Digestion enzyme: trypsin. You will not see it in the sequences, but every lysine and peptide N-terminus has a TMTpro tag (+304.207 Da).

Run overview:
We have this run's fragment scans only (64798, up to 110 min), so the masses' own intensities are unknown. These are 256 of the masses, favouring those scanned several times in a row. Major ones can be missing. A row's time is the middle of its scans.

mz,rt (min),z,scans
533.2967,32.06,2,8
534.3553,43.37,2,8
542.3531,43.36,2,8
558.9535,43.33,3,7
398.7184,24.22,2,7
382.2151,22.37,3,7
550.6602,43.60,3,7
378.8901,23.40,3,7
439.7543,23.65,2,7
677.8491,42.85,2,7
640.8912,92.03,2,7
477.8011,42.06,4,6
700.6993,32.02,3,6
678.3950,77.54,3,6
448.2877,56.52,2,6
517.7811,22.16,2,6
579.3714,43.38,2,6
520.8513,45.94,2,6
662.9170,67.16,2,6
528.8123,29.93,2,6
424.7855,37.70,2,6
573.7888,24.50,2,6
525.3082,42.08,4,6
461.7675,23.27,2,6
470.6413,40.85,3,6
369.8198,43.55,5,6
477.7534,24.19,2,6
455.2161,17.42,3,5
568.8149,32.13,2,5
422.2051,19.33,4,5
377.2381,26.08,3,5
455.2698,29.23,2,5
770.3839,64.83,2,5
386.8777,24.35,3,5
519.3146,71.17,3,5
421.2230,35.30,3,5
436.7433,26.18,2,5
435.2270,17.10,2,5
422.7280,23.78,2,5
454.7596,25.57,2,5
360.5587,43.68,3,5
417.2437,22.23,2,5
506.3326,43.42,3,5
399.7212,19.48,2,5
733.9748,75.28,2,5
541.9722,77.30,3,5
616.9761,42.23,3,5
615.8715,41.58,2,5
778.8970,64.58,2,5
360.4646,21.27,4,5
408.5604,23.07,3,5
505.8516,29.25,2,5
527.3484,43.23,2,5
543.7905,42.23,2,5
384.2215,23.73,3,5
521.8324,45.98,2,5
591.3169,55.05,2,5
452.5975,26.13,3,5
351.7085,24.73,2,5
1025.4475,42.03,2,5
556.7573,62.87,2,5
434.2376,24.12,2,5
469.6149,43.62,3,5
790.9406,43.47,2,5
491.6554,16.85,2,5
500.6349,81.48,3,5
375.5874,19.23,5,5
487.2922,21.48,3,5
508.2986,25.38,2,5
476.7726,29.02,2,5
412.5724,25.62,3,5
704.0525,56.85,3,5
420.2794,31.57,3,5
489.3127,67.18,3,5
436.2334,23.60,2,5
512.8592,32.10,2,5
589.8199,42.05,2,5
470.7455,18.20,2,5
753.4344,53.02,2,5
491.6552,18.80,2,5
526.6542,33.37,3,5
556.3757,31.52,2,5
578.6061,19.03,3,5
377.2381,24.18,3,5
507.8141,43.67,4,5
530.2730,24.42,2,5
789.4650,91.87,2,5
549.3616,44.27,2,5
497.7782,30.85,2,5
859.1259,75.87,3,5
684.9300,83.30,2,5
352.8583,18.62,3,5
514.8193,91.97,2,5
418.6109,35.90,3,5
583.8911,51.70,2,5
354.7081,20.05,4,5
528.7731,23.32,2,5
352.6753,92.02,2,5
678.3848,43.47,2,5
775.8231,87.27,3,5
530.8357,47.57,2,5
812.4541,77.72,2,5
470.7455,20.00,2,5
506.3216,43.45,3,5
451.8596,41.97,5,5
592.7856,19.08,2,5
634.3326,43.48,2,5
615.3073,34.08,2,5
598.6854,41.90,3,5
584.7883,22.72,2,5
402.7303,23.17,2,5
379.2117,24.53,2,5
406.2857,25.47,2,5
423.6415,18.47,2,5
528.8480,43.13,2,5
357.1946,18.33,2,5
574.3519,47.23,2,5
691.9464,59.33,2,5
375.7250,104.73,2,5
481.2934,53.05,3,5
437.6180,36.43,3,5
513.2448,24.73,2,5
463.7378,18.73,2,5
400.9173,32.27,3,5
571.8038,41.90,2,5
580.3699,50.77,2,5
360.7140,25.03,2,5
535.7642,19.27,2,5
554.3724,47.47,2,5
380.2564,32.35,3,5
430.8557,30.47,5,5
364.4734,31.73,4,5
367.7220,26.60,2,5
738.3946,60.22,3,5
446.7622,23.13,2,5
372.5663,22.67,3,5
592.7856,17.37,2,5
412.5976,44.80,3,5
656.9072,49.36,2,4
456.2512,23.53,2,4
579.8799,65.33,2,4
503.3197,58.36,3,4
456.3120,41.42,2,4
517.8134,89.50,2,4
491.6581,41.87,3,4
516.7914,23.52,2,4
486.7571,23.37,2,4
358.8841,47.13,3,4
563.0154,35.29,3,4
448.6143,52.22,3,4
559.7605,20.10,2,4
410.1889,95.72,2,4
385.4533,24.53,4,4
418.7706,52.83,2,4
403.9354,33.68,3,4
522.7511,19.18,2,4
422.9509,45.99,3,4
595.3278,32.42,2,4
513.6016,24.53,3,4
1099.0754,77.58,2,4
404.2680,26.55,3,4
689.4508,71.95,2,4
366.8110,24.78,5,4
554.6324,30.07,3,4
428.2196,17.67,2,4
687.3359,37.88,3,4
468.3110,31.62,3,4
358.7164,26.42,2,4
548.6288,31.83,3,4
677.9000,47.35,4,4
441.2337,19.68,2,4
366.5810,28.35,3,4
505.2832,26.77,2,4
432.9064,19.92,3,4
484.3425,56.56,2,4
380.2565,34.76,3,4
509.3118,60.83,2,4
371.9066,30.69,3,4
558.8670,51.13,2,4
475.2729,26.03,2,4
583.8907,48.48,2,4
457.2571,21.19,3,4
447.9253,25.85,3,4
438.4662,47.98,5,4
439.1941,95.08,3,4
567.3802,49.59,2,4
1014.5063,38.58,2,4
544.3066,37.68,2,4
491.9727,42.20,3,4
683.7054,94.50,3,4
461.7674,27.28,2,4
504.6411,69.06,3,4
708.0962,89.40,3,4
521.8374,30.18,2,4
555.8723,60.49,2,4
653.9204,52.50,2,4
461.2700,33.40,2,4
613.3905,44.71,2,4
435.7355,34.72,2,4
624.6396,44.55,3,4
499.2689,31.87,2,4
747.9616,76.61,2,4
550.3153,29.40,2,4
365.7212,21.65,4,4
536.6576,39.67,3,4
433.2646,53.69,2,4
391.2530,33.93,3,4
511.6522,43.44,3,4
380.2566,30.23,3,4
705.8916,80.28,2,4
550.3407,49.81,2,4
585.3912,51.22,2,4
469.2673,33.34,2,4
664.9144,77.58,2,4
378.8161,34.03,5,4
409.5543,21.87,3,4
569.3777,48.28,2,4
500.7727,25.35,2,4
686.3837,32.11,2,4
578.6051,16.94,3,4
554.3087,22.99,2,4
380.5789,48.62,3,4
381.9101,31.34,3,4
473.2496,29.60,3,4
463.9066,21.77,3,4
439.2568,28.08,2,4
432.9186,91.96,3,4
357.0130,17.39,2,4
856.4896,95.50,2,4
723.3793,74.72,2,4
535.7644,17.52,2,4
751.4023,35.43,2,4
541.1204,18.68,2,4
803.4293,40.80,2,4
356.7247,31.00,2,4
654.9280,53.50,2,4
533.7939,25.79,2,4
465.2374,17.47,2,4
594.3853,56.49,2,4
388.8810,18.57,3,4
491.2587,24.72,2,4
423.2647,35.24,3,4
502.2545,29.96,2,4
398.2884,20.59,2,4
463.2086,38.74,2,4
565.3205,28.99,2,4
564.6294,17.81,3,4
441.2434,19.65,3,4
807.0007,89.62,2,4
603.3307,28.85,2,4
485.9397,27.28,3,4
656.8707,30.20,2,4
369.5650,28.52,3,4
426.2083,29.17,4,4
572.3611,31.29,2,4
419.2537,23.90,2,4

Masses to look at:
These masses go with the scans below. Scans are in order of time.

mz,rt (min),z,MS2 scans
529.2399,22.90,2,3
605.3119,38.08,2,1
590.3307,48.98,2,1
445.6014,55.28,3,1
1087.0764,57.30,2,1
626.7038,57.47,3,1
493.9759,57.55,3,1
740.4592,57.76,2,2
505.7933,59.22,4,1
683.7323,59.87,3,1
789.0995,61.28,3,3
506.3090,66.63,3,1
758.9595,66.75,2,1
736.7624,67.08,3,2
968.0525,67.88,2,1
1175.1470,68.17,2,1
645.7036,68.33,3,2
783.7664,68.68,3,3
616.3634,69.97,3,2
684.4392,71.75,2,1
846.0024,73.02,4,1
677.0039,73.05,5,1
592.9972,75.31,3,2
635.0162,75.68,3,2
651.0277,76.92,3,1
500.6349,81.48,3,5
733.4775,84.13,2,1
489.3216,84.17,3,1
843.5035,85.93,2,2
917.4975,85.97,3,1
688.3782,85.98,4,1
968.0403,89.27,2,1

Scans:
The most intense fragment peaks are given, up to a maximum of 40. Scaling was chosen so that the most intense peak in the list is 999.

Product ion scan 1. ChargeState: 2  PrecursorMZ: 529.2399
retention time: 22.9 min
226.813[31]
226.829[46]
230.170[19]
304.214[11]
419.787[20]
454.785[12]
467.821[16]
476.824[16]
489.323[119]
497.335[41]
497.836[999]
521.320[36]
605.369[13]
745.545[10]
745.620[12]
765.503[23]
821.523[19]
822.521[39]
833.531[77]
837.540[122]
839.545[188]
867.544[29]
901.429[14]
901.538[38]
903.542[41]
Likeliest peptide: no peptide assigned

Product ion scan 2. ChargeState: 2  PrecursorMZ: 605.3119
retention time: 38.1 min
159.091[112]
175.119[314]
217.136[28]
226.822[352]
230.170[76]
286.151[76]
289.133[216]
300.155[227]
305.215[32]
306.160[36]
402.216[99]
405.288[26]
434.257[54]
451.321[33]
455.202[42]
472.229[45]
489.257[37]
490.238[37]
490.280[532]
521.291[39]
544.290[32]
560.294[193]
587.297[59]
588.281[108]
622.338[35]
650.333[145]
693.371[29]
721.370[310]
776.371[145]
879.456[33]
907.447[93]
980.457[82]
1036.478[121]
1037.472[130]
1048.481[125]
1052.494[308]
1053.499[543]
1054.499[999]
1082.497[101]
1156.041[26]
Likeliest peptide: ESEAWQR
Probability correct: 99%
Fragment assignments:
159.091[112] (immonium W)
175.119[314] (y1)
217.136[28] (?)
226.822[352] (?)
230.170[76] (?)
286.151[76] (y2-NH3)
289.133[216] (?)
300.155[227] (?)
305.215[32] (whole tag)
306.160[36] (?)
402.216[99] (?)
405.288[26] (?)
434.257[54] (b1)
451.321[33] (?)
455.202[42] (?)
472.229[45] (y3-NH3)
489.257[37] (y3)
490.238[37] (?)
490.280[532] (?)
521.291[39] (b2)
544.290[32] (?)
560.294[193] (y4)
587.297[59] (?)
588.281[108] (?)
622.338[35] (a3)
650.333[145] (b3)
693.371[29] (a4)
721.370[310] (b4)
776.371[145] (y6)
879.456[33] (a5)
907.447[93] (b5)
980.457[82] (?)
1036.478[121] (?)
1037.472[130] (?)
1048.481[125] (?)
1052.494[308] (?)
1053.499[543] (?)
1054.499[999] (?)
1082.497[101] (?)
1156.041[26] (?)

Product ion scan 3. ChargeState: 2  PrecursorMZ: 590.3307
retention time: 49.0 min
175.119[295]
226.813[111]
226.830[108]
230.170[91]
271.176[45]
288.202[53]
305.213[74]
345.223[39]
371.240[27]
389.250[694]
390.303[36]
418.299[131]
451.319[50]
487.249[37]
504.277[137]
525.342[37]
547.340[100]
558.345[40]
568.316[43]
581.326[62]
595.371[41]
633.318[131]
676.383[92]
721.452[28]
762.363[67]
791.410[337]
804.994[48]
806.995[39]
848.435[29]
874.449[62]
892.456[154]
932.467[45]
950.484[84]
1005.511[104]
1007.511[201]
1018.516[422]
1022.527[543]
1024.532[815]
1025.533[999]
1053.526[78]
Likeliest peptide: LEEDTLR
Probability correct: 99%
Fragment assignments:
175.119[295] (y1)
226.813[111] (?)
226.830[108] (?)
230.170[91] (?)
271.176[45] (y2-NH3)
288.202[53] (y2)
305.213[74] (whole tag)
345.223[39] (?)
371.240[27] (y3-H2O)
389.250[694] (y3)
390.303[36] (a1)
418.299[131] (b1)
451.319[50] (?)
487.249[37] (y4-NH3)
504.277[137] (y4)
525.342[37] (?)
547.340[100] (b2)
558.345[40] (?)
568.316[43] (?)
581.326[62] (p-H2O++)
595.371[41] (?)
633.318[131] (y5)
676.383[92] (b3)
721.452[28] (?)
762.363[67] (y6)
791.410[337] (b4)
804.994[48] (?)
806.995[39] (?)
848.435[29] (?)
874.449[62] (b5-H2O)
892.456[154] (b5)
932.467[45] (?)
950.484[84] (?)
1005.511[104] (?)
1007.511[201] (?)
1018.516[422] (?)
1022.527[543] (?)
1024.532[815] (?)
1025.533[999] (?)
1053.526[78] (?)

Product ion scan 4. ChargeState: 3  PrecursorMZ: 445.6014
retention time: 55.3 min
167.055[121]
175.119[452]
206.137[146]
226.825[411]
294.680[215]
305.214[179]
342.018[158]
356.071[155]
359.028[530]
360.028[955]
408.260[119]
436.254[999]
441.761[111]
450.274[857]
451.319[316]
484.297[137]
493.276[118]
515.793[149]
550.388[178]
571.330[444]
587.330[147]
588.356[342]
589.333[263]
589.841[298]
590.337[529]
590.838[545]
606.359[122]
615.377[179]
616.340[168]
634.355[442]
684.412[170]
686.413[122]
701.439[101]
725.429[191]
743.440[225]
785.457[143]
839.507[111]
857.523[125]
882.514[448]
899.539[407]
Likeliest peptide: MPTISGLRR
Probability correct: 99%
Fragment assignments:
167.055[121] (?)
175.119[452] (y1)
206.137[146] (?)
226.825[411] (?)
294.680[215] (y5++)
305.214[179] (whole tag)
342.018[158] (?)
356.071[155] (?)
359.028[530] (?)
360.028[955] (?)
408.260[119] (a1)
436.254[999] (b1)
441.761[111] (y8-NH3++)
450.274[857] (y8++)
451.319[316] (?)
484.297[137] (y4-NH3)
493.276[118] (?)
515.793[149] (?)
550.388[178] (?)
571.330[444] (y5-NH3)
587.330[147] (?)
588.356[342] (y5)
589.333[263] (?)
589.841[298] (?)
590.337[529] (?)
590.838[545] (?)
606.359[122] (a3)
615.377[179] (?)
616.340[168] (b3-H2O)
634.355[442] (b3)
684.412[170] (y6-NH3)
686.413[122] (?)
701.439[101] (y6)
725.429[191] (?)
743.440[225] (?)
785.457[143] (y7-NH3)
839.507[111] (?)
857.523[125] (?)
882.514[448] (y8-NH3)
899.539[407] (y8)

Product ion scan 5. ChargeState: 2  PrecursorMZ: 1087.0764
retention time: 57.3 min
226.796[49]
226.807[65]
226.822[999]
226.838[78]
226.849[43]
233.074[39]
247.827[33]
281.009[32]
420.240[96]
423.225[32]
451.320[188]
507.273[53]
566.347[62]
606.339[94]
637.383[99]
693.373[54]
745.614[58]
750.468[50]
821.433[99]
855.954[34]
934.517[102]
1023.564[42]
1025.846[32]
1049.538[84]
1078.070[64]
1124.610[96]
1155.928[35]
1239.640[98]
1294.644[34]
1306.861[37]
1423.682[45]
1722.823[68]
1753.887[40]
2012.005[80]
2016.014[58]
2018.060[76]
Likeliest peptide: DSVSQIDTGSEIADK
Probability correct: 99%
Fragment assignments:
226.796[49] (?)
226.807[65] (?)
226.822[999] (?)
226.838[78] (?)
226.849[43] (?)
233.074[39] (?)
247.827[33] (?)
281.009[32] (?)
420.240[96] (b1)
423.225[32] (?)
451.320[188] (y1)
507.273[53] (b2)
566.347[62] (y2)
606.339[94] (b3)
637.383[99] (y3)
693.373[54] (b4)
745.614[58] (?)
750.468[50] (y4)
821.433[99] (b5)
855.954[34] (?)
934.517[102] (b6)
1023.564[42] (y7)
1025.846[32] (?)
1049.538[84] (b7)
1078.070[64] (p-H2O++)
1124.610[96] (y8)
1155.928[35] (?)
1239.640[98] (y9)
1294.644[34] (b10)
1306.861[37] (?)
1423.682[45] (b11)
1722.823[68] (b14)
1753.887[40] (?)
2012.005[80] (?)
2016.014[58] (?)
2018.060[76] (?)

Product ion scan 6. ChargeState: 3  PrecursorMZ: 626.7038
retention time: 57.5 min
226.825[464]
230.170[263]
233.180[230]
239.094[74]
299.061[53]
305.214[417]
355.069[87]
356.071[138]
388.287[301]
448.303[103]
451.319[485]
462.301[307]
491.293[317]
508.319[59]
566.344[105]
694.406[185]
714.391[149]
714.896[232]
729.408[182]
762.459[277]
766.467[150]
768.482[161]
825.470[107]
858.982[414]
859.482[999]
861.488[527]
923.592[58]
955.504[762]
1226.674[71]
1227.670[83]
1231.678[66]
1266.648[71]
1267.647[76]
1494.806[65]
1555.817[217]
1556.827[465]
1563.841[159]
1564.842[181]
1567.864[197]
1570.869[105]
Likeliest peptide: WKPEYDK
Probability correct: 99%
Fragment assignments:
226.825[464] (?)
230.170[263] (?)
233.180[230] (?)
239.094[74] (?)
299.061[53] (?)
305.214[417] (whole tag)
355.069[87] (?)
356.071[138] (?)
388.287[301] (?)
448.303[103] (?)
451.319[485] (y1)
462.301[307] (b2++)
491.293[317] (b1)
508.319[59] (?)
566.344[105] (y2)
694.406[185] (y6++)
714.391[149] (b6++)
714.896[232] (b6++ iso1)
729.408[182] (y3)
762.459[277] (?)
766.467[150] (?)
768.482[161] (?)
825.470[107] (?)
858.982[414] (?)
859.482[999] (?)
861.488[527] (?)
923.592[58] (b2)
955.504[762] (y5)
1226.674[71] (?)
1227.670[83] (?)
1231.678[66] (?)
1266.648[71] (?)
1267.647[76] (?)
1494.806[65] (?)
1555.817[217] (?)
1556.827[465] (?)
1563.841[159] (?)
1564.842[181] (?)
1567.864[197] (?)
1570.869[105] (?)

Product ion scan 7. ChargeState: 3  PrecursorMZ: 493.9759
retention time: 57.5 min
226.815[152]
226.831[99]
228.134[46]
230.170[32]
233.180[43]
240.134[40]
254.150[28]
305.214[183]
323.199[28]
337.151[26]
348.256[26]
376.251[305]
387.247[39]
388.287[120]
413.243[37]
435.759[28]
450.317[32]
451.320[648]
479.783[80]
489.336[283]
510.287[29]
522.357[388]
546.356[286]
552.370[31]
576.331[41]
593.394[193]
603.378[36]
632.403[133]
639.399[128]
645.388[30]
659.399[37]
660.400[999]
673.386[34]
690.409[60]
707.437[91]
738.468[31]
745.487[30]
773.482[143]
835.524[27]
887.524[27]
Likeliest peptide: ALGNLNAAK
Probability correct: 99%
Fragment assignments:
226.815[152] (?)
226.831[99] (?)
228.134[46] (internal NL)
230.170[32] (?)
233.180[43] (?)
240.134[40] (?)
254.150[28] (?)
305.214[183] (whole tag)
323.199[28] (?)
337.151[26] (?)
348.256[26] (a1)
376.251[305] (b1)
387.247[39] (?)
388.287[120] (?)
413.243[37] (?)
435.759[28] (?)
450.317[32] (?)
451.320[648] (y1)
479.783[80] (?)
489.336[283] (b2)
510.287[29] (?)
522.357[388] (y2)
546.356[286] (b3)
552.370[31] (?)
576.331[41] (?)
593.394[193] (y3)
603.378[36] (?)
632.403[133] (a4)
639.399[128] (?)
645.388[30] (?)
659.399[37] (?)
660.400[999] (b4)
673.386[34] (?)
690.409[60] (y4-NH3)
707.437[91] (y4)
738.468[31] (?)
745.487[30] (a5)
773.482[143] (b5)
835.524[27] (?)
887.524[27] (b6)

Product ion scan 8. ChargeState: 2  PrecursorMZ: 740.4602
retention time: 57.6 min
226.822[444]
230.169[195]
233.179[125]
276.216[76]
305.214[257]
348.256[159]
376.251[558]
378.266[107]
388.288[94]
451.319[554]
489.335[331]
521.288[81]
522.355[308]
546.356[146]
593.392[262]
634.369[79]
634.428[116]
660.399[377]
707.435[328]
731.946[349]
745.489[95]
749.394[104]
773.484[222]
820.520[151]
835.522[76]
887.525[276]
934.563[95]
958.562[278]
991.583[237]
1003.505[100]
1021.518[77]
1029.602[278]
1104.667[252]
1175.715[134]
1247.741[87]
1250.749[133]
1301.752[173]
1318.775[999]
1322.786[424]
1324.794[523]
Same neutral mass as scan 7, in a different charge state and at about the same time. Shared peaks include scan 7's b3, b4, b5, b6, y1, y2, y3 and y4.
Likeliest peptide: ALGNLNAAK
Probability correct: 99%
Fragment assignments:
226.822[444] (?)
230.169[195] (?)
233.179[125] (?)
276.216[76] (?)
305.214[257] (whole tag)
348.256[159] (a1)
376.251[558] (b1)
378.266[107] (?)
388.288[94] (?)
451.319[554] (y1)
489.335[331] (b2)
521.288[81] (?)
522.355[308] (y2)
546.356[146] (b3)
593.392[262] (y3)
634.369[79] (?)
634.428[116] (?)
660.399[377] (b4)
707.435[328] (y4)
731.946[349] (p-NH3++)
745.489[95] (a5)
749.394[104] (?)
773.484[222] (b5)
820.520[151] (y5)
835.522[76] (?)
887.525[276] (b6)
934.563[95] (y6)
958.562[278] (b7)
991.583[237] (y7)
1003.505[100] (?)
1021.518[77] (?)
1029.602[278] (b8)
1104.667[252] (y8)
1175.715[134] (?)
1247.741[87] (?)
1250.749[133] (?)
1301.752[173] (?)
1318.775[999] (?)
1322.786[424] (?)
1324.794[523] (?)

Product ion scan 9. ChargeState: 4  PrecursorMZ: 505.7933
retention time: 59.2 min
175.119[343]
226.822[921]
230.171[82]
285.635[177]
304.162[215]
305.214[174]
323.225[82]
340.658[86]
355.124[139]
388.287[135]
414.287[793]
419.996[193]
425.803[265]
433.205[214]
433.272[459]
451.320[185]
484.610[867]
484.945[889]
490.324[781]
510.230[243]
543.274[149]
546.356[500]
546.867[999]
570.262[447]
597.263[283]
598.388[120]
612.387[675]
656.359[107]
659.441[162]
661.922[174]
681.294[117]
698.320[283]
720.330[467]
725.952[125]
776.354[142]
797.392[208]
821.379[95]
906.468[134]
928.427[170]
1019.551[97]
Likeliest peptide: LKELMVQHEER
Probability correct: 99%
Fragment assignments:
175.119[343] (y1)
226.822[921] (?)
230.171[82] (?)
285.635[177] (y4++)
304.162[215] (y2)
305.214[174] (whole tag)
323.225[82] (?)
340.658[86] (y5-H2O++)
355.124[139] (?)
388.287[135] (?)
414.287[793] (?)
419.996[193] (?)
425.803[265] (b2++)
433.205[214] (y3)
433.272[459] (?)
451.320[185] (?)
484.610[867] (?)
484.945[889] (?)
490.324[781] (b3++)
510.230[243] (?)
543.274[149] (?)
546.356[500] (?)
546.867[999] (b4++)
570.262[447] (y4)
597.263[283] (?)
598.388[120] (?)
612.387[675] (b5++)
656.359[107] (?)
659.441[162] (?)
661.922[174] (b6++)
681.294[117] (y5-NH3)
698.320[283] (y5)
720.330[467] (?)
725.952[125] (b7++)
776.354[142] (?)
797.392[208] (y6)
821.379[95] (?)
906.468[134] (?)
928.427[170] (y7)
1019.551[97] (?)

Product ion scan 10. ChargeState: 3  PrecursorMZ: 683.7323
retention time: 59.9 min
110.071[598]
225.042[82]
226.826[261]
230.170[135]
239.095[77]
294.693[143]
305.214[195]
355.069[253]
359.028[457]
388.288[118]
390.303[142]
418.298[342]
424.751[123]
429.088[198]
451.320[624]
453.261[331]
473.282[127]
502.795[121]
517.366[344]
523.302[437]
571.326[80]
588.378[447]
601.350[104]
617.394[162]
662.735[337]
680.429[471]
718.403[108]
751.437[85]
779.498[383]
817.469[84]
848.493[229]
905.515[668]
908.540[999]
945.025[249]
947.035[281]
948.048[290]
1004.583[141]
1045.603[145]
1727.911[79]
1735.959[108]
Likeliest peptide: IVYVEHVGPYHK
Probability correct: 99%
Fragment assignments:
110.071[598] (immonium H)
225.042[82] (?)
226.826[261] (?)
230.170[135] (?)
239.095[77] (?)
294.693[143] (y2++)
305.214[195] (whole tag)
355.069[253] (?)
359.028[457] (?)
388.288[118] (?)
390.303[142] (a1)
418.298[342] (b1)
424.751[123] (y4++)
429.088[198] (?)
451.320[624] (y1)
453.261[331] (y5++)
473.282[127] (?)
502.795[121] (y6++)
517.366[344] (b2)
523.302[437] (b6++)
571.326[80] (y7++)
588.378[447] (y2)
601.350[104] (b8++)
617.394[162] (?)
662.735[337] (?)
680.429[471] (b3)
718.403[108] (?)
751.437[85] (y3)
779.498[383] (b4)
817.469[84] (?)
848.493[229] (y4)
905.515[668] (y5)
908.540[999] (b5)
945.025[249] (?)
947.035[281] (?)
948.048[290] (?)
1004.583[141] (y6)
1045.603[145] (b6)
1727.911[79] (?)
1735.959[108] (?)

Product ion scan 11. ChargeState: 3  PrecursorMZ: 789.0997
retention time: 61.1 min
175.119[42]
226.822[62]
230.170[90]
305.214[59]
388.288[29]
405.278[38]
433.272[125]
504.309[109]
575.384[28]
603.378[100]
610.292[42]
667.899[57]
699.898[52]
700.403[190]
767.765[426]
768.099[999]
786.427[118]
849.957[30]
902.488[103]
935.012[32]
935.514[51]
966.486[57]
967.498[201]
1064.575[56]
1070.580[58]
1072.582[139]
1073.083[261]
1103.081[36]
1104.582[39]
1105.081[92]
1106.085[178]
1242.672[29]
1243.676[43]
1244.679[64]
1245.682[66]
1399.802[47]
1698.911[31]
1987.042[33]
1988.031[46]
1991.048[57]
Likeliest peptide: QAVTM[Oxidation]DKPFLNAYSR
Probability correct: 99%
Fragment assignments:
175.119[42] (y1)
226.822[62] (?)
230.170[90] (?)
305.214[59] (whole tag)
388.288[29] (?)
405.278[38] (a1)
433.272[125] (b1)
504.309[109] (b2)
575.384[28] (a3)
603.378[100] (b3)
610.292[42] (y5)
667.899[57] (?)
699.898[52] (b7++)
700.403[190] (y9++)
767.765[426] (p-CH4SO+++)
768.099[999] (p-CH4SO+++ iso1)
786.427[118] (?)
849.957[30] (?)
902.488[103] (b6-CH4SO)
935.012[32] (?)
935.514[51] (b11++)
966.486[57] (b6)
967.498[201] (y8)
1064.575[56] (?)
1070.580[58] (?)
1072.582[139] (?)
1073.083[261] (?)
1103.081[36] (?)
1104.582[39] (?)
1105.081[92] (?)
1106.085[178] (?)
1242.672[29] (?)
1243.676[43] (?)
1244.679[64] (?)
1245.682[66] (?)
1399.802[47] (y9)
1698.911[31] (y12-CH4SO)
1987.042[33] (?)
1988.031[46] (?)
1991.048[57] (?)

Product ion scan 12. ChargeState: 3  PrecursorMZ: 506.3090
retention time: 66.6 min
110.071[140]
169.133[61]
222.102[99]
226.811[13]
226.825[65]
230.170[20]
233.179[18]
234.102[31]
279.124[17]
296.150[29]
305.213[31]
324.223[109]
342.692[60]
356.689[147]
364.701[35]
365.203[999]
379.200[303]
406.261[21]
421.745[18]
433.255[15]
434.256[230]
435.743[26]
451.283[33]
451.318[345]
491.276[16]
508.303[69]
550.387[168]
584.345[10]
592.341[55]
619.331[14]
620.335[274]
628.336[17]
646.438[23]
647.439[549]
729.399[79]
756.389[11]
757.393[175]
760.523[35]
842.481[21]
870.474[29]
Likeliest peptide: EWHLPVK
Probability correct: 99%
Fragment assignments:
110.071[140] (immonium H)
169.133[61] (?)
222.102[99] (?)
226.811[13] (?)
226.825[65] (?)
230.170[20] (?)
233.179[18] (?)
234.102[31] (?)
279.124[17] (?)
296.150[29] (?)
305.213[31] (whole tag)
324.223[109] (y3++)
342.692[60] (?)
356.689[147] (?)
364.701[35] (?)
365.203[999] (?)
379.200[303] (b3++)
406.261[21] (a1)
421.745[18] (?)
433.255[15] (?)
434.256[230] (b1)
435.743[26] (b4++)
451.283[33] (?)
451.318[345] (y1)
491.276[16] (?)
508.303[69] (?)
550.387[168] (y2)
584.345[10] (?)
592.341[55] (a2)
619.331[14] (?)
620.335[274] (b2)
628.336[17] (?)
646.438[23] (?)
647.439[549] (y3)
729.399[79] (a3)
756.389[11] (?)
757.393[175] (b3)
760.523[35] (y4)
842.481[21] (a4)
870.474[29] (b4)

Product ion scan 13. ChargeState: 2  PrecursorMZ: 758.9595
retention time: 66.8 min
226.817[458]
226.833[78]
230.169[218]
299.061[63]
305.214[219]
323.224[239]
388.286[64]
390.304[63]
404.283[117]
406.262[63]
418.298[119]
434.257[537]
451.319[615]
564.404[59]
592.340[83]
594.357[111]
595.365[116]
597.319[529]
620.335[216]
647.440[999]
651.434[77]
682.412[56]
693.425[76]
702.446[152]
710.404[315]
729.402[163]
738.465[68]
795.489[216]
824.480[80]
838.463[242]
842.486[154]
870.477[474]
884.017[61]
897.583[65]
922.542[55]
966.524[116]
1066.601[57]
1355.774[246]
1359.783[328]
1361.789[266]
The same neutral mass as scan 12, at another charge and at about the same time. The peaks in common include that scan's b1, b2, b4, y1 and y3.
Likeliest peptide: EWHLPVK
Probability correct: 65%
Fragment assignments:
226.817[458] (?)
226.833[78] (?)
230.169[218] (?)
299.061[63] (?)
305.214[219] (whole tag)
323.224[239] (?)
388.286[64] (?)
390.304[63] (?)
404.283[117] (?)
406.262[63] (a1)
418.298[119] (?)
434.257[537] (b1)
451.319[615] (y1)
564.404[59] (?)
592.340[83] (a2)
594.357[111] (?)
595.365[116] (?)
597.319[529] (?)
620.335[216] (b2)
647.440[999] (y3)
651.434[77] (?)
682.412[56] (?)
693.425[76] (?)
702.446[152] (?)
710.404[315] (?)
729.402[163] (a3)
738.465[68] (?)
795.489[216] (?)
824.480[80] (?)
838.463[242] (?)
842.486[154] (a4)
870.477[474] (b4)
884.017[61] (?)
897.583[65] (y5)
922.542[55] (?)
966.524[116] (?)
1066.601[57] (b6)
1355.774[246] (?)
1359.783[328] (?)
1361.789[266] (?)

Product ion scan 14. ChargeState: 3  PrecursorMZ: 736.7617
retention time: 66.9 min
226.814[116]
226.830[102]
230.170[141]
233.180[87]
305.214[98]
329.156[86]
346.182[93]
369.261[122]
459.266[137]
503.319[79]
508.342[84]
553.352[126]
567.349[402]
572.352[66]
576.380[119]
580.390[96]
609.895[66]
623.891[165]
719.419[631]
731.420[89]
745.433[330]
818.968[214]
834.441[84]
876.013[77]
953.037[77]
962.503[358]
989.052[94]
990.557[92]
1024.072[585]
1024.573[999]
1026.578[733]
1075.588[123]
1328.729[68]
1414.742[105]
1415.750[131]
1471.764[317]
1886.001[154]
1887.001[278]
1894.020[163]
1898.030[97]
Likeliest peptide: KGPGGQIGADFIINGR
Probability correct: 99%
Fragment assignments:
226.814[116] (?)
226.830[102] (?)
230.170[141] (?)
233.180[87] (?)
305.214[98] (whole tag)
329.156[86] (y3-NH3)
346.182[93] (y3)
369.261[122] (b1++)
459.266[137] (y4)
503.319[79] (b5++)
508.342[84] (?)
553.352[126] (?)
567.349[402] (b6++)
572.352[66] (y5)
576.380[119] (?)
580.390[96] (?)
609.895[66] (?)
623.891[165] (b7++)
719.419[631] (y6)
731.420[89] (?)
745.433[330] (b10++)
818.968[214] (b11++)
834.441[84] (y7)
876.013[77] (?)
953.037[77] (?)
962.503[358] (y9)
989.052[94] (?)
990.557[92] (?)
1024.072[585] (?)
1024.573[999] (?)
1026.578[733] (?)
1075.588[123] (y10)
1328.729[68] (?)
1414.742[105] (y14)
1415.750[131] (y14 iso1)
1471.764[317] (y15)
1886.001[154] (?)
1887.001[278] (?)
1894.020[163] (?)
1898.030[97] (?)

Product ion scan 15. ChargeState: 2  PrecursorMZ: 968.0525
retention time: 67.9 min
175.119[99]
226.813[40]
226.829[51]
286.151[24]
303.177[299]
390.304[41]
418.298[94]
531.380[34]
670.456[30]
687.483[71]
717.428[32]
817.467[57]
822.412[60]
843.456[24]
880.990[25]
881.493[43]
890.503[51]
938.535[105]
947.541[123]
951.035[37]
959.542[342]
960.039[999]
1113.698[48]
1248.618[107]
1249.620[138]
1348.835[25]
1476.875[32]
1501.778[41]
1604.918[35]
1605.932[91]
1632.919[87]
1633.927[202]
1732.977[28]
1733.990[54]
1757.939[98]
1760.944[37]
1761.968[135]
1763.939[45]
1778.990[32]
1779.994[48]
Likeliest peptide: IIRPLSEYVGAEQR
Probability correct: 90%
Fragment assignments:
175.119[99] (y1)
226.813[40] (?)
226.829[51] (?)
286.151[24] (y2-NH3)
303.177[299] (y2)
390.304[41] (a1)
418.298[94] (b1)
531.380[34] (b2)
670.456[30] (b3-NH3)
687.483[71] (b3)
717.428[32] (?)
817.467[57] (?)
822.412[60] (y7)
843.456[24] (?)
880.990[25] (b13++)
881.493[43] (b13++ iso1)
890.503[51] (?)
938.535[105] (?)
947.541[123] (?)
951.035[37] (?)
959.542[342] (p-NH3++)
960.039[999] (?)
1113.698[48] (b7)
1248.618[107] (y11)
1249.620[138] (y11 iso1)
1348.835[25] (?)
1476.875[32] (?)
1501.778[41] (?)
1604.918[35] (?)
1605.932[91] (?)
1632.919[87] (b12)
1633.927[202] (?)
1732.977[28] (?)
1733.990[54] (?)
1757.939[98] (?)
1760.944[37] (?)
1761.968[135] (?)
1763.939[45] (?)
1778.990[32] (?)
1779.994[48] (?)

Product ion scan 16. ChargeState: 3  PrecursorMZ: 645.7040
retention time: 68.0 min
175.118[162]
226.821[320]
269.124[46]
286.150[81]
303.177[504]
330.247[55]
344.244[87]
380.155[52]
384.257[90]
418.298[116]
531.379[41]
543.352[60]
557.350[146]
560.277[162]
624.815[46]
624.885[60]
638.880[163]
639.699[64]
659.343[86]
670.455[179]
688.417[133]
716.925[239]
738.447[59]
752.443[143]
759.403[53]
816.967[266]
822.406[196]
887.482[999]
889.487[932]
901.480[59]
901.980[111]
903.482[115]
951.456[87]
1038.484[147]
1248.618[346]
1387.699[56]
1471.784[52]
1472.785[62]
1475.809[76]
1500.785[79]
The same neutral mass as scan 15, at another charge and at about the same time. The peaks in common include scan 15's b1, b2, y1, y2, y7 and y11.
Likeliest peptide: IIRPLSEYVGAEQR
Probability correct: 99%
Fragment assignments:
175.118[162] (y1)
226.821[320] (?)
269.124[46] (?)
286.150[81] (y2-NH3)
303.177[504] (y2)
330.247[55] (?)
344.244[87] (b3++)
380.155[52] (?)
384.257[90] (b4-NH3++)
418.298[116] (b1)
531.379[41] (b2)
543.352[60] (?)
557.350[146] (b7++)
560.277[162] (y5)
624.815[46] (y11++)
624.885[60] (?)
638.880[163] (b8++)
639.699[64] (p-H2O+++)
659.343[86] (y6)
670.455[179] (b3-NH3)
688.417[133] (b9++)
716.925[239] (b10++)
738.447[59] (?)
752.443[143] (b11++)
759.403[53] (y13++)
816.967[266] (b12++)
822.406[196] (y7)
887.482[999] (?)
889.487[932] (?)
901.480[59] (?)
901.980[111] (?)
903.482[115] (?)
951.456[87] (y8)
1038.484[147] (y9)
1248.618[346] (y11)
1387.699[56] (y12-NH3)
1471.784[52] (?)
1472.785[62] (?)
1475.809[76] (?)
1500.785[79] (y13-NH3)

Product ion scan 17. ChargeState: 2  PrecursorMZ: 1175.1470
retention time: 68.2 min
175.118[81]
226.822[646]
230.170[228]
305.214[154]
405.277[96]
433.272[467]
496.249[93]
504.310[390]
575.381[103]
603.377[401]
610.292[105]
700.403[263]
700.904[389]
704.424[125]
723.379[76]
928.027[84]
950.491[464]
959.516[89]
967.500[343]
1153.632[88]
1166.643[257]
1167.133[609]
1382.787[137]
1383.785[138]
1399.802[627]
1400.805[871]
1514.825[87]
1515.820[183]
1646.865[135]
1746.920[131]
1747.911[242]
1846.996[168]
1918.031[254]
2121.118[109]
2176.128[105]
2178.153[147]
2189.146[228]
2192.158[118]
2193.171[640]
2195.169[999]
Relative to scan 11, this peptide measures about 16.00 Da lighter. Recurring here: that scan's b1, b2, b3, y1, y5, y8, y9 and y9++. Moved by the same mass: scan 11's b6 to 950.49.
Likeliest peptide: QAVTMDKPFLNAYSR
Probability correct: 99%
Fragment assignments:
175.118[81] (y1)
226.822[646] (?)
230.170[228] (?)
305.214[154] (whole tag)
405.277[96] (a1)
433.272[467] (b1)
496.249[93] (y4)
504.310[390] (b2)
575.381[103] (a3)
603.377[401] (b3)
610.292[105] (y5)
700.403[263] (y9++)
700.904[389] (y9++ iso1)
704.424[125] (b4)
723.379[76] (y6)
928.027[84] (?)
950.491[464] (b6)
959.516[89] (?)
967.500[343] (y8)
1153.632[88] (?)
1166.643[257] (p-NH3++)
1167.133[609] (?)
1382.787[137] (b7)
1383.785[138] (b7 iso1)
1399.802[627] (y9)
1400.805[871] (y9 iso1)
1514.825[87] (y10)
1515.820[183] (?)
1646.865[135] (?)
1746.920[131] (y12)
1747.911[242] (y12 iso1)
1846.996[168] (?)
1918.031[254] (?)
2121.118[109] (?)
2176.128[105] (?)
2178.153[147] (?)
2189.146[228] (?)
2192.158[118] (?)
2193.171[640] (?)
2195.169[999] (?)

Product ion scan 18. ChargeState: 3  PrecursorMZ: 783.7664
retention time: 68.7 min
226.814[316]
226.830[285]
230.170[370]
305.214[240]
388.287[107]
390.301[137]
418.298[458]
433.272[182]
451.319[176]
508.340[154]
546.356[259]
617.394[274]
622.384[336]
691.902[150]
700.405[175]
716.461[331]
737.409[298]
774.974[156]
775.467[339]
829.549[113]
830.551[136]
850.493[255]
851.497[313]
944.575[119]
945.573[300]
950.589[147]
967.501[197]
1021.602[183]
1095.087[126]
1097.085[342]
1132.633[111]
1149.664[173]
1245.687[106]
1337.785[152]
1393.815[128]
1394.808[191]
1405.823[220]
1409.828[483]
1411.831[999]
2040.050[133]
Same neutral mass as scan 17, at another charge. Recurring here: that scan's b1, y8 and y9++.
Likeliest peptide: QAVTMDKPFLNAYSR
Probability correct: 60%
Fragment assignments:
226.814[316] (?)
226.830[285] (?)
230.170[370] (?)
305.214[240] (whole tag)
388.287[107] (?)
390.301[137] (?)
418.298[458] (?)
433.272[182] (b1)
451.319[176] (?)
508.340[154] (?)
546.356[259] (?)
617.394[274] (?)
622.384[336] (?)
691.902[150] (b7++)
700.405[175] (y9++)
716.461[331] (?)
737.409[298] (?)
774.974[156] (?)
775.467[339] (?)
829.549[113] (?)
830.551[136] (?)
850.493[255] (?)
851.497[313] (?)
944.575[119] (?)
945.573[300] (?)
950.589[147] (?)
967.501[197] (y8)
1021.602[183] (?)
1095.087[126] (?)
1097.085[342] (?)
1132.633[111] (?)
1149.664[173] (?)
1245.687[106] (?)
1337.785[152] (?)
1393.815[128] (?)
1394.808[191] (?)
1405.823[220] (?)
1409.828[483] (?)
1411.831[999] (?)
2040.050[133] (?)
Likely interfering peptide: LQAVLDNGK [z=2] - 451.32 is y1; 508.34 is y2; 546.36 is b2; 617.39 is b3; 622.38 is y3; 716.46 is b4; 737.41 is y4; 829.55 is b5; 850.49 is y5; 944.58 is b6

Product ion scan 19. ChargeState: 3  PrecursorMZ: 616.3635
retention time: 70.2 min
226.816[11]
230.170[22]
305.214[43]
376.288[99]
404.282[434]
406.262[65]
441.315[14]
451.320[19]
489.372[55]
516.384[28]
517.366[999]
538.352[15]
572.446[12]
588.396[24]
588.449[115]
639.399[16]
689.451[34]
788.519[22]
Likeliest peptide: TILGVYQETSK
Probability correct: 90%
Fragment assignments:
226.816[11] (?)
230.170[22] (?)
305.214[43] (whole tag)
376.288[99] (?)
404.282[434] (?)
406.262[65] (b1)
441.315[14] (?)
451.320[19] (y1)
489.372[55] (?)
516.384[28] (?)
517.366[999] (?)
538.352[15] (y2)
572.446[12] (?)
588.396[24] (?)
588.449[115] (?)
639.399[16] (y3)
689.451[34] (b4)
788.519[22] (b5)

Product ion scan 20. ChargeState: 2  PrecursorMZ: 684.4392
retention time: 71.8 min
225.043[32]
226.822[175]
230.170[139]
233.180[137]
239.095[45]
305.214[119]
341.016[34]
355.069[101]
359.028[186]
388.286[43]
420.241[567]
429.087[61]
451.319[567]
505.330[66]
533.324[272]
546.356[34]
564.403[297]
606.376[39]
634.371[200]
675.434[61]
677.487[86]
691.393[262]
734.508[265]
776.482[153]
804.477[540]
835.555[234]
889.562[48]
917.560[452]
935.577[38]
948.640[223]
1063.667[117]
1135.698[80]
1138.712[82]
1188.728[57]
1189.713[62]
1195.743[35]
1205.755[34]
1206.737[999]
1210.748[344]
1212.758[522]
Likeliest peptide: DITGLIK
Probability correct: 99%
Fragment assignments:
225.043[32] (?)
226.822[175] (?)
230.170[139] (?)
233.180[137] (?)
239.095[45] (?)
305.214[119] (whole tag)
341.016[34] (?)
355.069[101] (?)
359.028[186] (?)
388.286[43] (?)
420.241[567] (b1)
429.087[61] (?)
451.319[567] (y1)
505.330[66] (a2)
533.324[272] (b2)
546.356[34] (?)
564.403[297] (y2)
606.376[39] (a3)
634.371[200] (b3)
675.434[61] (p-H2O++)
677.487[86] (y3)
691.393[262] (b4)
734.508[265] (y4)
776.482[153] (a5)
804.477[540] (b5)
835.555[234] (y5)
889.562[48] (a6)
917.560[452] (b6)
935.577[38] (?)
948.640[223] (y6)
1063.667[117] (?)
1135.698[80] (?)
1138.712[82] (?)
1188.728[57] (?)
1189.713[62] (?)
1195.743[35] (?)
1205.755[34] (?)
1206.737[999] (?)
1210.748[344] (?)
1212.758[522] (?)

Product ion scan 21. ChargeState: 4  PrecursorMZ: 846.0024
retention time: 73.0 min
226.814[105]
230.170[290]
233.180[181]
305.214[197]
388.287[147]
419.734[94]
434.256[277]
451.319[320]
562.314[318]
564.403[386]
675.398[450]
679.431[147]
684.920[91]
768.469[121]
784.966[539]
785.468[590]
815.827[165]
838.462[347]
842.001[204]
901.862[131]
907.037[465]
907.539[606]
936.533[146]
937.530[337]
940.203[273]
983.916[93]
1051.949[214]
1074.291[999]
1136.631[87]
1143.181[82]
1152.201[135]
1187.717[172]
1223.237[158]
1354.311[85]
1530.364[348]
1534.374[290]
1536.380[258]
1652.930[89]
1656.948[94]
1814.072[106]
Likeliest peptide: EQIYVAAGKPLSFKQEDIK
Probability correct: 99%
Fragment assignments:
226.814[105] (?)
230.170[290] (?)
233.180[181] (?)
305.214[197] (whole tag)
388.287[147] (?)
419.734[94] (?)
434.256[277] (b1)
451.319[320] (y1)
562.314[318] (b2)
564.403[386] (y2)
675.398[450] (b3)
679.431[147] (y3)
684.920[91] (y6++)
768.469[121] (?)
784.966[539] (b9++)
785.468[590] (b9++ iso1)
815.827[165] (b14+++)
838.462[347] (b4)
842.001[204] (?)
901.862[131] (?)
907.037[465] (y10++)
907.539[606] (y10++ iso1)
936.533[146] (y5)
937.530[337] (b5)
940.203[273] (?)
983.916[93] (?)
1051.949[214] (?)
1074.291[999] (?)
1136.631[87] (b8)
1143.181[82] (y12-NH3++)
1152.201[135] (?)
1187.717[172] (?)
1223.237[158] (b14++)
1354.311[85] (?)
1530.364[348] (?)
1534.374[290] (?)
1536.380[258] (?)
1652.930[89] (?)
1656.948[94] (?)
1814.072[106] (?)

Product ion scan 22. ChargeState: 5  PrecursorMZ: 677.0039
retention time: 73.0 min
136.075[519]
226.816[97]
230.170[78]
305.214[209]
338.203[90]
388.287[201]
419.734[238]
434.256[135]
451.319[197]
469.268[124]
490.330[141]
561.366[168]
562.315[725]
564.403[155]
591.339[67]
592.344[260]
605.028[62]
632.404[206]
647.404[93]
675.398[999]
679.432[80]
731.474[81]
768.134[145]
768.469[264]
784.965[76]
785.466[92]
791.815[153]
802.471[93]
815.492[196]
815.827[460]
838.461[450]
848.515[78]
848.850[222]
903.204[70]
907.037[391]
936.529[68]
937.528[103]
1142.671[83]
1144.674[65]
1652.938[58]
The same neutral mass as scan 21, at another charge and at about the same time. Shared peaks include that scan's b5, b9++, b14+++, y1, y2, y3, y5 and y10++.
Likeliest peptide: EQIYVAAGKPLSFKQEDIK
Probability correct: 99%
Fragment assignments:
136.075[519] (immonium Y)
226.816[97] (?)
230.170[78] (?)
305.214[209] (whole tag)
338.203[90] (?)
388.287[201] (?)
419.734[238] (?)
434.256[135] (b1)
451.319[197] (y1)
469.268[124] (?)
490.330[141] (internal GK)
561.366[168] (internal KQ)
562.315[725] (b2)
564.403[155] (y2)
591.339[67] (?)
592.344[260] (?)
605.028[62] (y10+++)
632.404[206] (internal AAGK)
647.404[93] (a3)
675.398[999] (b3)
679.432[80] (y3)
731.474[81] (?)
768.134[145] (y12+++)
768.469[264] (y12+++ iso1)
784.965[76] (b9++)
785.466[92] (b9++ iso1)
791.815[153] (y13+++)
802.471[93] (?)
815.492[196] (y14+++)
815.827[460] (b14+++)
838.461[450] (b4)
848.515[78] (y15+++)
848.850[222] (y15+++ iso1)
903.204[70] (?)
907.037[391] (y10++)
936.529[68] (y5)
937.528[103] (b5)
1142.671[83] (?)
1144.674[65] (?)
1652.938[58] (?)

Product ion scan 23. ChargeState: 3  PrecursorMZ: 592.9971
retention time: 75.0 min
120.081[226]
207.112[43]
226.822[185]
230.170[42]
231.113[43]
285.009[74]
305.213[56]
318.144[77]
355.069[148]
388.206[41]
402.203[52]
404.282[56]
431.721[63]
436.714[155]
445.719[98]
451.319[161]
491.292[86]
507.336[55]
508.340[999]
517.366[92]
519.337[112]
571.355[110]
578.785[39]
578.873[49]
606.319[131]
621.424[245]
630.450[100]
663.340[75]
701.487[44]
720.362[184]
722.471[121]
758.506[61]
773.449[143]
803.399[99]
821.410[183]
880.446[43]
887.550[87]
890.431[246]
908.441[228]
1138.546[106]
Likeliest peptide: WN[Deamidated]GGTSFTLGK
Probability correct: 99%
Fragment assignments:
120.081[226] (immonium F)
207.112[43] (?)
226.822[185] (?)
230.170[42] (?)
231.113[43] (?)
285.009[74] (?)
305.213[56] (whole tag)
318.144[77] (?)
355.069[148] (?)
388.206[41] (?)
402.203[52] (?)
404.282[56] (?)
431.721[63] (?)
436.714[155] (?)
445.719[98] (?)
451.319[161] (y1)
491.292[86] (b1)
507.336[55] (?)
508.340[999] (y2)
517.366[92] (?)
519.337[112] (?)
571.355[110] (?)
578.785[39] (?)
578.873[49] (?)
606.319[131] (b2)
621.424[245] (y3)
630.450[100] (?)
663.340[75] (b3)
701.487[44] (?)
720.362[184] (b4)
722.471[121] (y4)
758.506[61] (?)
773.449[143] (?)
803.399[99] (b5-H2O)
821.410[183] (b5)
880.446[43] (a6)
887.550[87] (?)
890.431[246] (b6-H2O)
908.441[228] (b6)
1138.546[106] (b8-H2O)

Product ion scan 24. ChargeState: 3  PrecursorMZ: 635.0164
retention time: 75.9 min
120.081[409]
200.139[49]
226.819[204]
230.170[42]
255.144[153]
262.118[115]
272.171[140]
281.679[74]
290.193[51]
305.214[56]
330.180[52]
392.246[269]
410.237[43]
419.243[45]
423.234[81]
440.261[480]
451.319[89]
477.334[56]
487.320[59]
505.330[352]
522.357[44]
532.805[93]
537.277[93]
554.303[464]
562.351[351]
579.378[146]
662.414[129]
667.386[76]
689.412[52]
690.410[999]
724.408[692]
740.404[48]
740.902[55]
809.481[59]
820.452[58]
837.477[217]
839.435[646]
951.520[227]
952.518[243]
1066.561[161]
Likeliest peptide: SLGQFNLDGINPAPR
Probability correct: 99%
Fragment assignments:
120.081[409] (immonium F)
200.139[49] (?)
226.819[204] (?)
230.170[42] (?)
255.144[153] (y2-NH3)
262.118[115] (internal FN)
272.171[140] (y2)
281.679[74] (?)
290.193[51] (?)
305.214[56] (whole tag)
330.180[52] (?)
392.246[269] (b1)
410.237[43] (?)
419.243[45] (?)
423.234[81] (y4-NH3)
440.261[480] (y4)
451.319[89] (?)
477.334[56] (a2)
487.320[59] (b2-H2O)
505.330[352] (b2)
522.357[44] (?)
532.805[93] (?)
537.277[93] (y5-NH3)
554.303[464] (y5)
562.351[351] (b3)
579.378[146] (?)
662.414[129] (a4)
667.386[76] (y6)
689.412[52] (?)
690.410[999] (b4)
724.408[692] (y7)
740.404[48] (?)
740.902[55] (?)
809.481[59] (a5)
820.452[58] (b5-NH3)
837.477[217] (b5)
839.435[646] (y8)
951.520[227] (b6)
952.518[243] (y9)
1066.561[161] (y10)

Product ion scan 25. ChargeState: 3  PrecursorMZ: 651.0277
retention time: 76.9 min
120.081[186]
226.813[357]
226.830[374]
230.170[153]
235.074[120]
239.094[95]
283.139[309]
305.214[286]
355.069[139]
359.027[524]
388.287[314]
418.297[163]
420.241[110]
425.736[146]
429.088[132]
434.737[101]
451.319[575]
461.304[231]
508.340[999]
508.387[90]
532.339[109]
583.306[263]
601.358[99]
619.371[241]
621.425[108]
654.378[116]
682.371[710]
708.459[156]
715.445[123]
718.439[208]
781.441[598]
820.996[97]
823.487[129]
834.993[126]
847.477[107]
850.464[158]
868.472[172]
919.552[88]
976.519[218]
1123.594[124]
Likeliest peptide: DYVVSM[Oxidation]LDSLGK
Probability correct: 99%
Fragment assignments:
120.081[186] (?)
226.813[357] (?)
226.830[374] (?)
230.170[153] (?)
235.074[120] (internal SM[Oxidation])
239.094[95] (?)
283.139[309] (?)
305.214[286] (whole tag)
355.069[139] (?)
359.027[524] (?)
388.287[314] (?)
418.297[163] (?)
420.241[110] (b1)
425.736[146] (?)
429.088[132] (?)
434.737[101] (?)
451.319[575] (y1)
461.304[231] (?)
508.340[999] (y2)
508.387[90] (?)
532.339[109] (?)
583.306[263] (b2)
601.358[99] (?)
619.371[241] (?)
621.425[108] (y3)
654.378[116] (a3)
682.371[710] (b3)
708.459[156] (y4)
715.445[123] (?)
718.439[208] (?)
781.441[598] (b4)
820.996[97] (?)
823.487[129] (y5)
834.993[126] (?)
847.477[107] (?)
850.464[158] (b5-H2O)
868.472[172] (b5)
919.552[88] (y6-NH3)
976.519[218] (?)
1123.594[124] (?)

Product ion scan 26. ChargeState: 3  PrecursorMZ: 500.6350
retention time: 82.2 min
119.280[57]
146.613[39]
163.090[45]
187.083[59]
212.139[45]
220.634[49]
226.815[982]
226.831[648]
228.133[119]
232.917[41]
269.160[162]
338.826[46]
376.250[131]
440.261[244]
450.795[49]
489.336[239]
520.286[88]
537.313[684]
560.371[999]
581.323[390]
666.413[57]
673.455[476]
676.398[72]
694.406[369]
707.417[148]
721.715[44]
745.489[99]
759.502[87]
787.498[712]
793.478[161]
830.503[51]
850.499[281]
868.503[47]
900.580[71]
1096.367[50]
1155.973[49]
Likeliest peptide: FELVGIPPAPR
Probability correct: 99%
Fragment assignments:
119.280[57] (?)
146.613[39] (?)
163.090[45] (?)
187.083[59] (?)
212.139[45] (?)
220.634[49] (y4++)
226.815[982] (?)
226.831[648] (?)
228.133[119] (?)
232.917[41] (?)
269.160[162] (y5++)
338.826[46] (?)
376.250[131] (?)
440.261[244] (y4)
450.795[49] (?)
489.336[239] (?)
520.286[88] (y5-NH3)
537.313[684] (y5)
560.371[999] (?)
581.323[390] (b2)
666.413[57] (a3)
673.455[476] (?)
676.398[72] (b3-H2O)
694.406[369] (b3)
707.417[148] (y7)
721.715[44] (?)
745.489[99] (?)
759.502[87] (?)
787.498[712] (?)
793.478[161] (b4)
830.503[51] (?)
850.499[281] (b5)
868.503[47] (?)
900.580[71] (?)
1096.367[50] (?)
1155.973[49] (?)

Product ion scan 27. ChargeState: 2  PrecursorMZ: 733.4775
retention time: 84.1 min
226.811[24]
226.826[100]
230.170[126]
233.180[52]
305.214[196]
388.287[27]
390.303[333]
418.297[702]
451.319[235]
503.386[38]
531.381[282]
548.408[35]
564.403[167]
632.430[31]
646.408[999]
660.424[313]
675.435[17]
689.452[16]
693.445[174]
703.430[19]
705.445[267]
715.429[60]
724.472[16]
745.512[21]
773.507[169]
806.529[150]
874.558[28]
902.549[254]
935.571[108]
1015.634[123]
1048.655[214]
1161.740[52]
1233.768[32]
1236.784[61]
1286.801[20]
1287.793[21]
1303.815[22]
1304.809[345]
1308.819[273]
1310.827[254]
Likeliest peptide: ILEIELK
Probability correct: 99%
Fragment assignments:
226.811[24] (?)
226.826[100] (?)
230.170[126] (?)
233.180[52] (?)
305.214[196] (whole tag)
388.287[27] (?)
390.303[333] (a1)
418.297[702] (b1)
451.319[235] (y1)
503.386[38] (a2)
531.381[282] (b2)
548.408[35] (?)
564.403[167] (y2)
632.430[31] (a3)
646.408[999] (?)
660.424[313] (b3)
675.435[17] (y3-H2O)
689.452[16] (?)
693.445[174] (y3)
703.430[19] (?)
705.445[267] (?)
715.429[60] (?)
724.472[16] (p-H2O++)
745.512[21] (a4)
773.507[169] (b4)
806.529[150] (y4)
874.558[28] (a5)
902.549[254] (b5)
935.571[108] (y5)
1015.634[123] (b6)
1048.655[214] (y6)
1161.740[52] (?)
1233.768[32] (?)
1236.784[61] (?)
1286.801[20] (?)
1287.793[21] (?)
1303.815[22] (?)
1304.809[345] (?)
1308.819[273] (?)
1310.827[254] (?)

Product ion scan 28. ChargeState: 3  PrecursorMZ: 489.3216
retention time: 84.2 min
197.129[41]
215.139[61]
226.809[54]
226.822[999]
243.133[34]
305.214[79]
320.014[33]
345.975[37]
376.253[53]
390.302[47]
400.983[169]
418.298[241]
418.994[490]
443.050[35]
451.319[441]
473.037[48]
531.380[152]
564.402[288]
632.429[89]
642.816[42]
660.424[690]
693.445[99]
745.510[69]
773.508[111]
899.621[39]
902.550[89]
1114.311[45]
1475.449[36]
Same neutral mass as scan 27, at another charge and at about the same time. Recurring here: that scan's b1, b2, b3, b4, b5, y1, y2 and y3.
Likeliest peptide: ILEIELK
Probability correct: 99%
Fragment assignments:
197.129[41] (?)
215.139[61] (internal LE-CO)
226.809[54] (?)
226.822[999] (?)
243.133[34] (internal LE)
305.214[79] (whole tag)
320.014[33] (?)
345.975[37] (?)
376.253[53] (?)
390.302[47] (a1)
400.983[169] (?)
418.298[241] (b1)
418.994[490] (?)
443.050[35] (?)
451.319[441] (y1)
473.037[48] (?)
531.380[152] (b2)
564.402[288] (y2)
632.429[89] (a3)
642.816[42] (?)
660.424[690] (b3)
693.445[99] (y3)
745.510[69] (a4)
773.508[111] (b4)
899.621[39] (?)
902.550[89] (b5)
1114.311[45] (?)
1475.449[36] (?)

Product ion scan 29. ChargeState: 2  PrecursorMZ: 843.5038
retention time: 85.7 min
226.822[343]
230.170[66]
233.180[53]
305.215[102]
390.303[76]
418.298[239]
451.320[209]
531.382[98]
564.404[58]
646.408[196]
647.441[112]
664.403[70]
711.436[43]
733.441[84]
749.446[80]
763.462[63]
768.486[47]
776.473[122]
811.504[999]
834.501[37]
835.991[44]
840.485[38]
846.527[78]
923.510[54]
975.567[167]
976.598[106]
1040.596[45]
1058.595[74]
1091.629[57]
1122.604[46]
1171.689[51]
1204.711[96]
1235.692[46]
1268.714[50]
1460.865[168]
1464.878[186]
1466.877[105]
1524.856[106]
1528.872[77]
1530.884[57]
Likeliest peptide: IIDSLEM[Oxidation]LK
Probability correct: 99%
Fragment assignments:
226.822[343] (?)
230.170[66] (?)
233.180[53] (?)
305.215[102] (whole tag)
390.303[76] (a1)
418.298[239] (b1)
451.320[209] (y1)
531.382[98] (b2)
564.404[58] (y2)
646.408[196] (b3)
647.441[112] (y3-CH4SO)
664.403[70] (?)
711.436[43] (y3)
733.441[84] (b4)
749.446[80] (?)
763.462[63] (?)
768.486[47] (?)
776.473[122] (?)
811.504[999] (p-CH4SO++)
834.501[37] (p-H2O++)
835.991[44] (?)
840.485[38] (y4)
846.527[78] (b5)
923.510[54] (?)
975.567[167] (b6)
976.598[106] (y6-CH4SO)
1040.596[45] (y6)
1058.595[74] (?)
1091.629[57] (y7-CH4SO)
1122.604[46] (b7)
1171.689[51] (b8-CH4SO)
1204.711[96] (y8-CH4SO)
1235.692[46] (b8)
1268.714[50] (y8)
1460.865[168] (?)
1464.878[186] (?)
1466.877[105] (?)
1524.856[106] (?)
1528.872[77] (?)
1530.884[57] (?)

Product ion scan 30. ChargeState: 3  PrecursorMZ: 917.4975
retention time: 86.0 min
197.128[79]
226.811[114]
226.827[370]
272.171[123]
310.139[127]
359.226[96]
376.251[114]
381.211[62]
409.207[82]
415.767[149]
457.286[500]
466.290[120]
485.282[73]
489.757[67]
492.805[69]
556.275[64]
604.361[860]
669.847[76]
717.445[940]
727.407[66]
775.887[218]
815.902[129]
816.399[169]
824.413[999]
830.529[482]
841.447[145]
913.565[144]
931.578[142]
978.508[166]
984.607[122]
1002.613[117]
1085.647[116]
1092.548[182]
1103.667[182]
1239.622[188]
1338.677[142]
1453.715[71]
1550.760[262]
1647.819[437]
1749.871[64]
Likeliest peptide: ALDILTATPPDVFNHNLENVPR
Probability correct: 99%
Fragment assignments:
197.128[79] (internal VP)
226.811[114] (?)
226.827[370] (?)
272.171[123] (y2)
310.139[127] (internal PPD)
359.226[96] (?)
376.251[114] (b1)
381.211[62] (?)
409.207[82] (internal PPDV)
415.767[149] (?)
457.286[500] (?)
466.290[120] (?)
485.282[73] (y4)
489.757[67] (y8++)
492.805[69] (?)
556.275[64] (internal PPDVF)
604.361[860] (b3)
669.847[76] (y11++)
717.445[940] (b4)
727.407[66] (y6)
775.887[218] (y13++)
815.902[129] (y14-NH3++)
816.399[169] (y14-NH3++ iso1)
824.413[999] (y14++)
830.529[482] (b5)
841.447[145] (y7)
913.565[144] (b6-H2O)
931.578[142] (b6)
978.508[166] (y8)
984.607[122] (b7-H2O)
1002.613[117] (b7)
1085.647[116] (b8-H2O)
1092.548[182] (y9)
1103.667[182] (b8)
1239.622[188] (y10)
1338.677[142] (y11)
1453.715[71] (y12)
1550.760[262] (y13)
1647.819[437] (y14)
1749.871[64] (?)

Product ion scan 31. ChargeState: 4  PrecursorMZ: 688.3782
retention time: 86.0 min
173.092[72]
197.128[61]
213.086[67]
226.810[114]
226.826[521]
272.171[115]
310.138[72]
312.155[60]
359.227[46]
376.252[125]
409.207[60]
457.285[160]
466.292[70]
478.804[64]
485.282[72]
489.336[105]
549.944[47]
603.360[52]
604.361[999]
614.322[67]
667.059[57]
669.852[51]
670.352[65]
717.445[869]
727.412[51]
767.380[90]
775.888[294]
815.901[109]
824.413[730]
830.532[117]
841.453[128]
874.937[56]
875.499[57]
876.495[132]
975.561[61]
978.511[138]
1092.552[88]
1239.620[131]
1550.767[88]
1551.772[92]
The same neutral mass as scan 30, at another charge and at about the same time. Recurring here: that scan's y7, y8, y9, y10, y11++, y13, y13++ and y14++.
Likeliest peptide: ALDILTATPPDVFNHNLENVPR
Probability correct: 99%
Fragment assignments:
173.092[72] (internal TA)
197.128[61] (internal VP)
213.086[67] (internal PD)
226.810[114] (?)
226.826[521] (?)
272.171[115] (y2)
310.138[72] (internal PPD)
312.155[60] (internal PDV)
359.227[46] (?)
376.252[125] (b1)
409.207[60] (internal PPDV)
457.285[160] (?)
466.292[70] (?)
478.804[64] (?)
485.282[72] (y4)
489.336[105] (b2)
549.944[47] (y14+++)
603.360[52] (?)
604.361[999] (b3)
614.322[67] (y5)
667.059[57] (?)
669.852[51] (y11++)
670.352[65] (y11++ iso1)
717.445[869] (b4)
727.412[51] (y6)
767.380[90] (y13-NH3++)
775.888[294] (y13++)
815.901[109] (y14-NH3++)
824.413[730] (y14++)
830.532[117] (b5)
841.453[128] (y7)
874.937[56] (y15++)
875.499[57] (?)
876.495[132] (?)
975.561[61] (?)
978.511[138] (y8)
1092.552[88] (y9)
1239.620[131] (y10)
1550.767[88] (y13)
1551.772[92] (y13 iso1)

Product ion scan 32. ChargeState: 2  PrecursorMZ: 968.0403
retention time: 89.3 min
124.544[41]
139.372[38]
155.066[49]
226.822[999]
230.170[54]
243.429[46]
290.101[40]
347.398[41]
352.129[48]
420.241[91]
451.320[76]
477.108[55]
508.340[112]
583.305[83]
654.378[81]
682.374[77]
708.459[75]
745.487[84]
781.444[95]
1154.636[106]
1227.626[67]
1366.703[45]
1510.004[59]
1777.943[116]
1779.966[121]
Against scan 25, this peptide measures about 16.00 Da lighter. The peaks in common include that scan's b1, b2, b3, b4, y1, y2 and y4.
Likeliest peptide: DYVVSMLDSLGK
Probability correct: 99%
Fragment assignments:
124.544[41] (?)
139.372[38] (?)
155.066[49] (?)
226.822[999] (?)
230.170[54] (?)
243.429[46] (?)
290.101[40] (?)
347.398[41] (?)
352.129[48] (?)
420.241[91] (b1)
451.320[76] (y1)
477.108[55] (?)
508.340[112] (y2)
583.305[83] (b2)
654.378[81] (a3)
682.374[77] (b3)
708.459[75] (y4)
745.487[84] (?)
781.444[95] (b4)
1154.636[106] (y8)
1227.626[67] (b8)
1366.703[45] (?)
1510.004[59] (?)
1777.943[116] (?)
1779.966[121] (?)

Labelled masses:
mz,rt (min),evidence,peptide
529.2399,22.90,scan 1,unknown
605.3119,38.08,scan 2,ESEAWQR
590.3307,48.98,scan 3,LEEDTLR
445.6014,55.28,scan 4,MPTISGLRR
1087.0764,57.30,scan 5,DSVSQIDTGSEIADK
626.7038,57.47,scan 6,WKPEYDK
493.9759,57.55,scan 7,ALGNLNAAK
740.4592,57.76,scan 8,ALGNLNAAK
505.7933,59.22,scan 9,LKELMVQHEER
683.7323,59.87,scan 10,IVYVEHVGPYHK
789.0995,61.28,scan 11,QAVTM[Oxidation]DKPFLNAYSR
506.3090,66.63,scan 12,EWHLPVK
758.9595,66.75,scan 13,EWHLPVK (uncertain)
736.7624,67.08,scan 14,KGPGGQIGADFIINGR
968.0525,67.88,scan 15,IIRPLSEYVGAEQR
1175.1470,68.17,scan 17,QAVTMDKPFLNAYSR
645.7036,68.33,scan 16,IIRPLSEYVGAEQR
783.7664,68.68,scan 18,QAVTMDKPFLNAYSR (uncertain)
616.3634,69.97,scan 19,TILGVYQETSK
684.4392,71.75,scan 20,DITGLIK
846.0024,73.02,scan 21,EQIYVAAGKPLSFKQEDIK
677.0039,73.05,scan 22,EQIYVAAGKPLSFKQEDIK
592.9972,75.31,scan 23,WN[Deamidated]GGTSFTLGK
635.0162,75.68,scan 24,SLGQFNLDGINPAPR
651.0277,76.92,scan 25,DYVVSM[Oxidation]LDSLGK
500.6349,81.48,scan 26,FELVGIPPAPR
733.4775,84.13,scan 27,ILEIELK
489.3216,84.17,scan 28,ILEIELK
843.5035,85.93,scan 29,IIDSLEM[Oxidation]LK
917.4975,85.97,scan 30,ALDILTATPPDVFNHNLENVPR
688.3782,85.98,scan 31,ALDILTATPPDVFNHNLENVPR
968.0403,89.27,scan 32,DYVVSMLDSLGK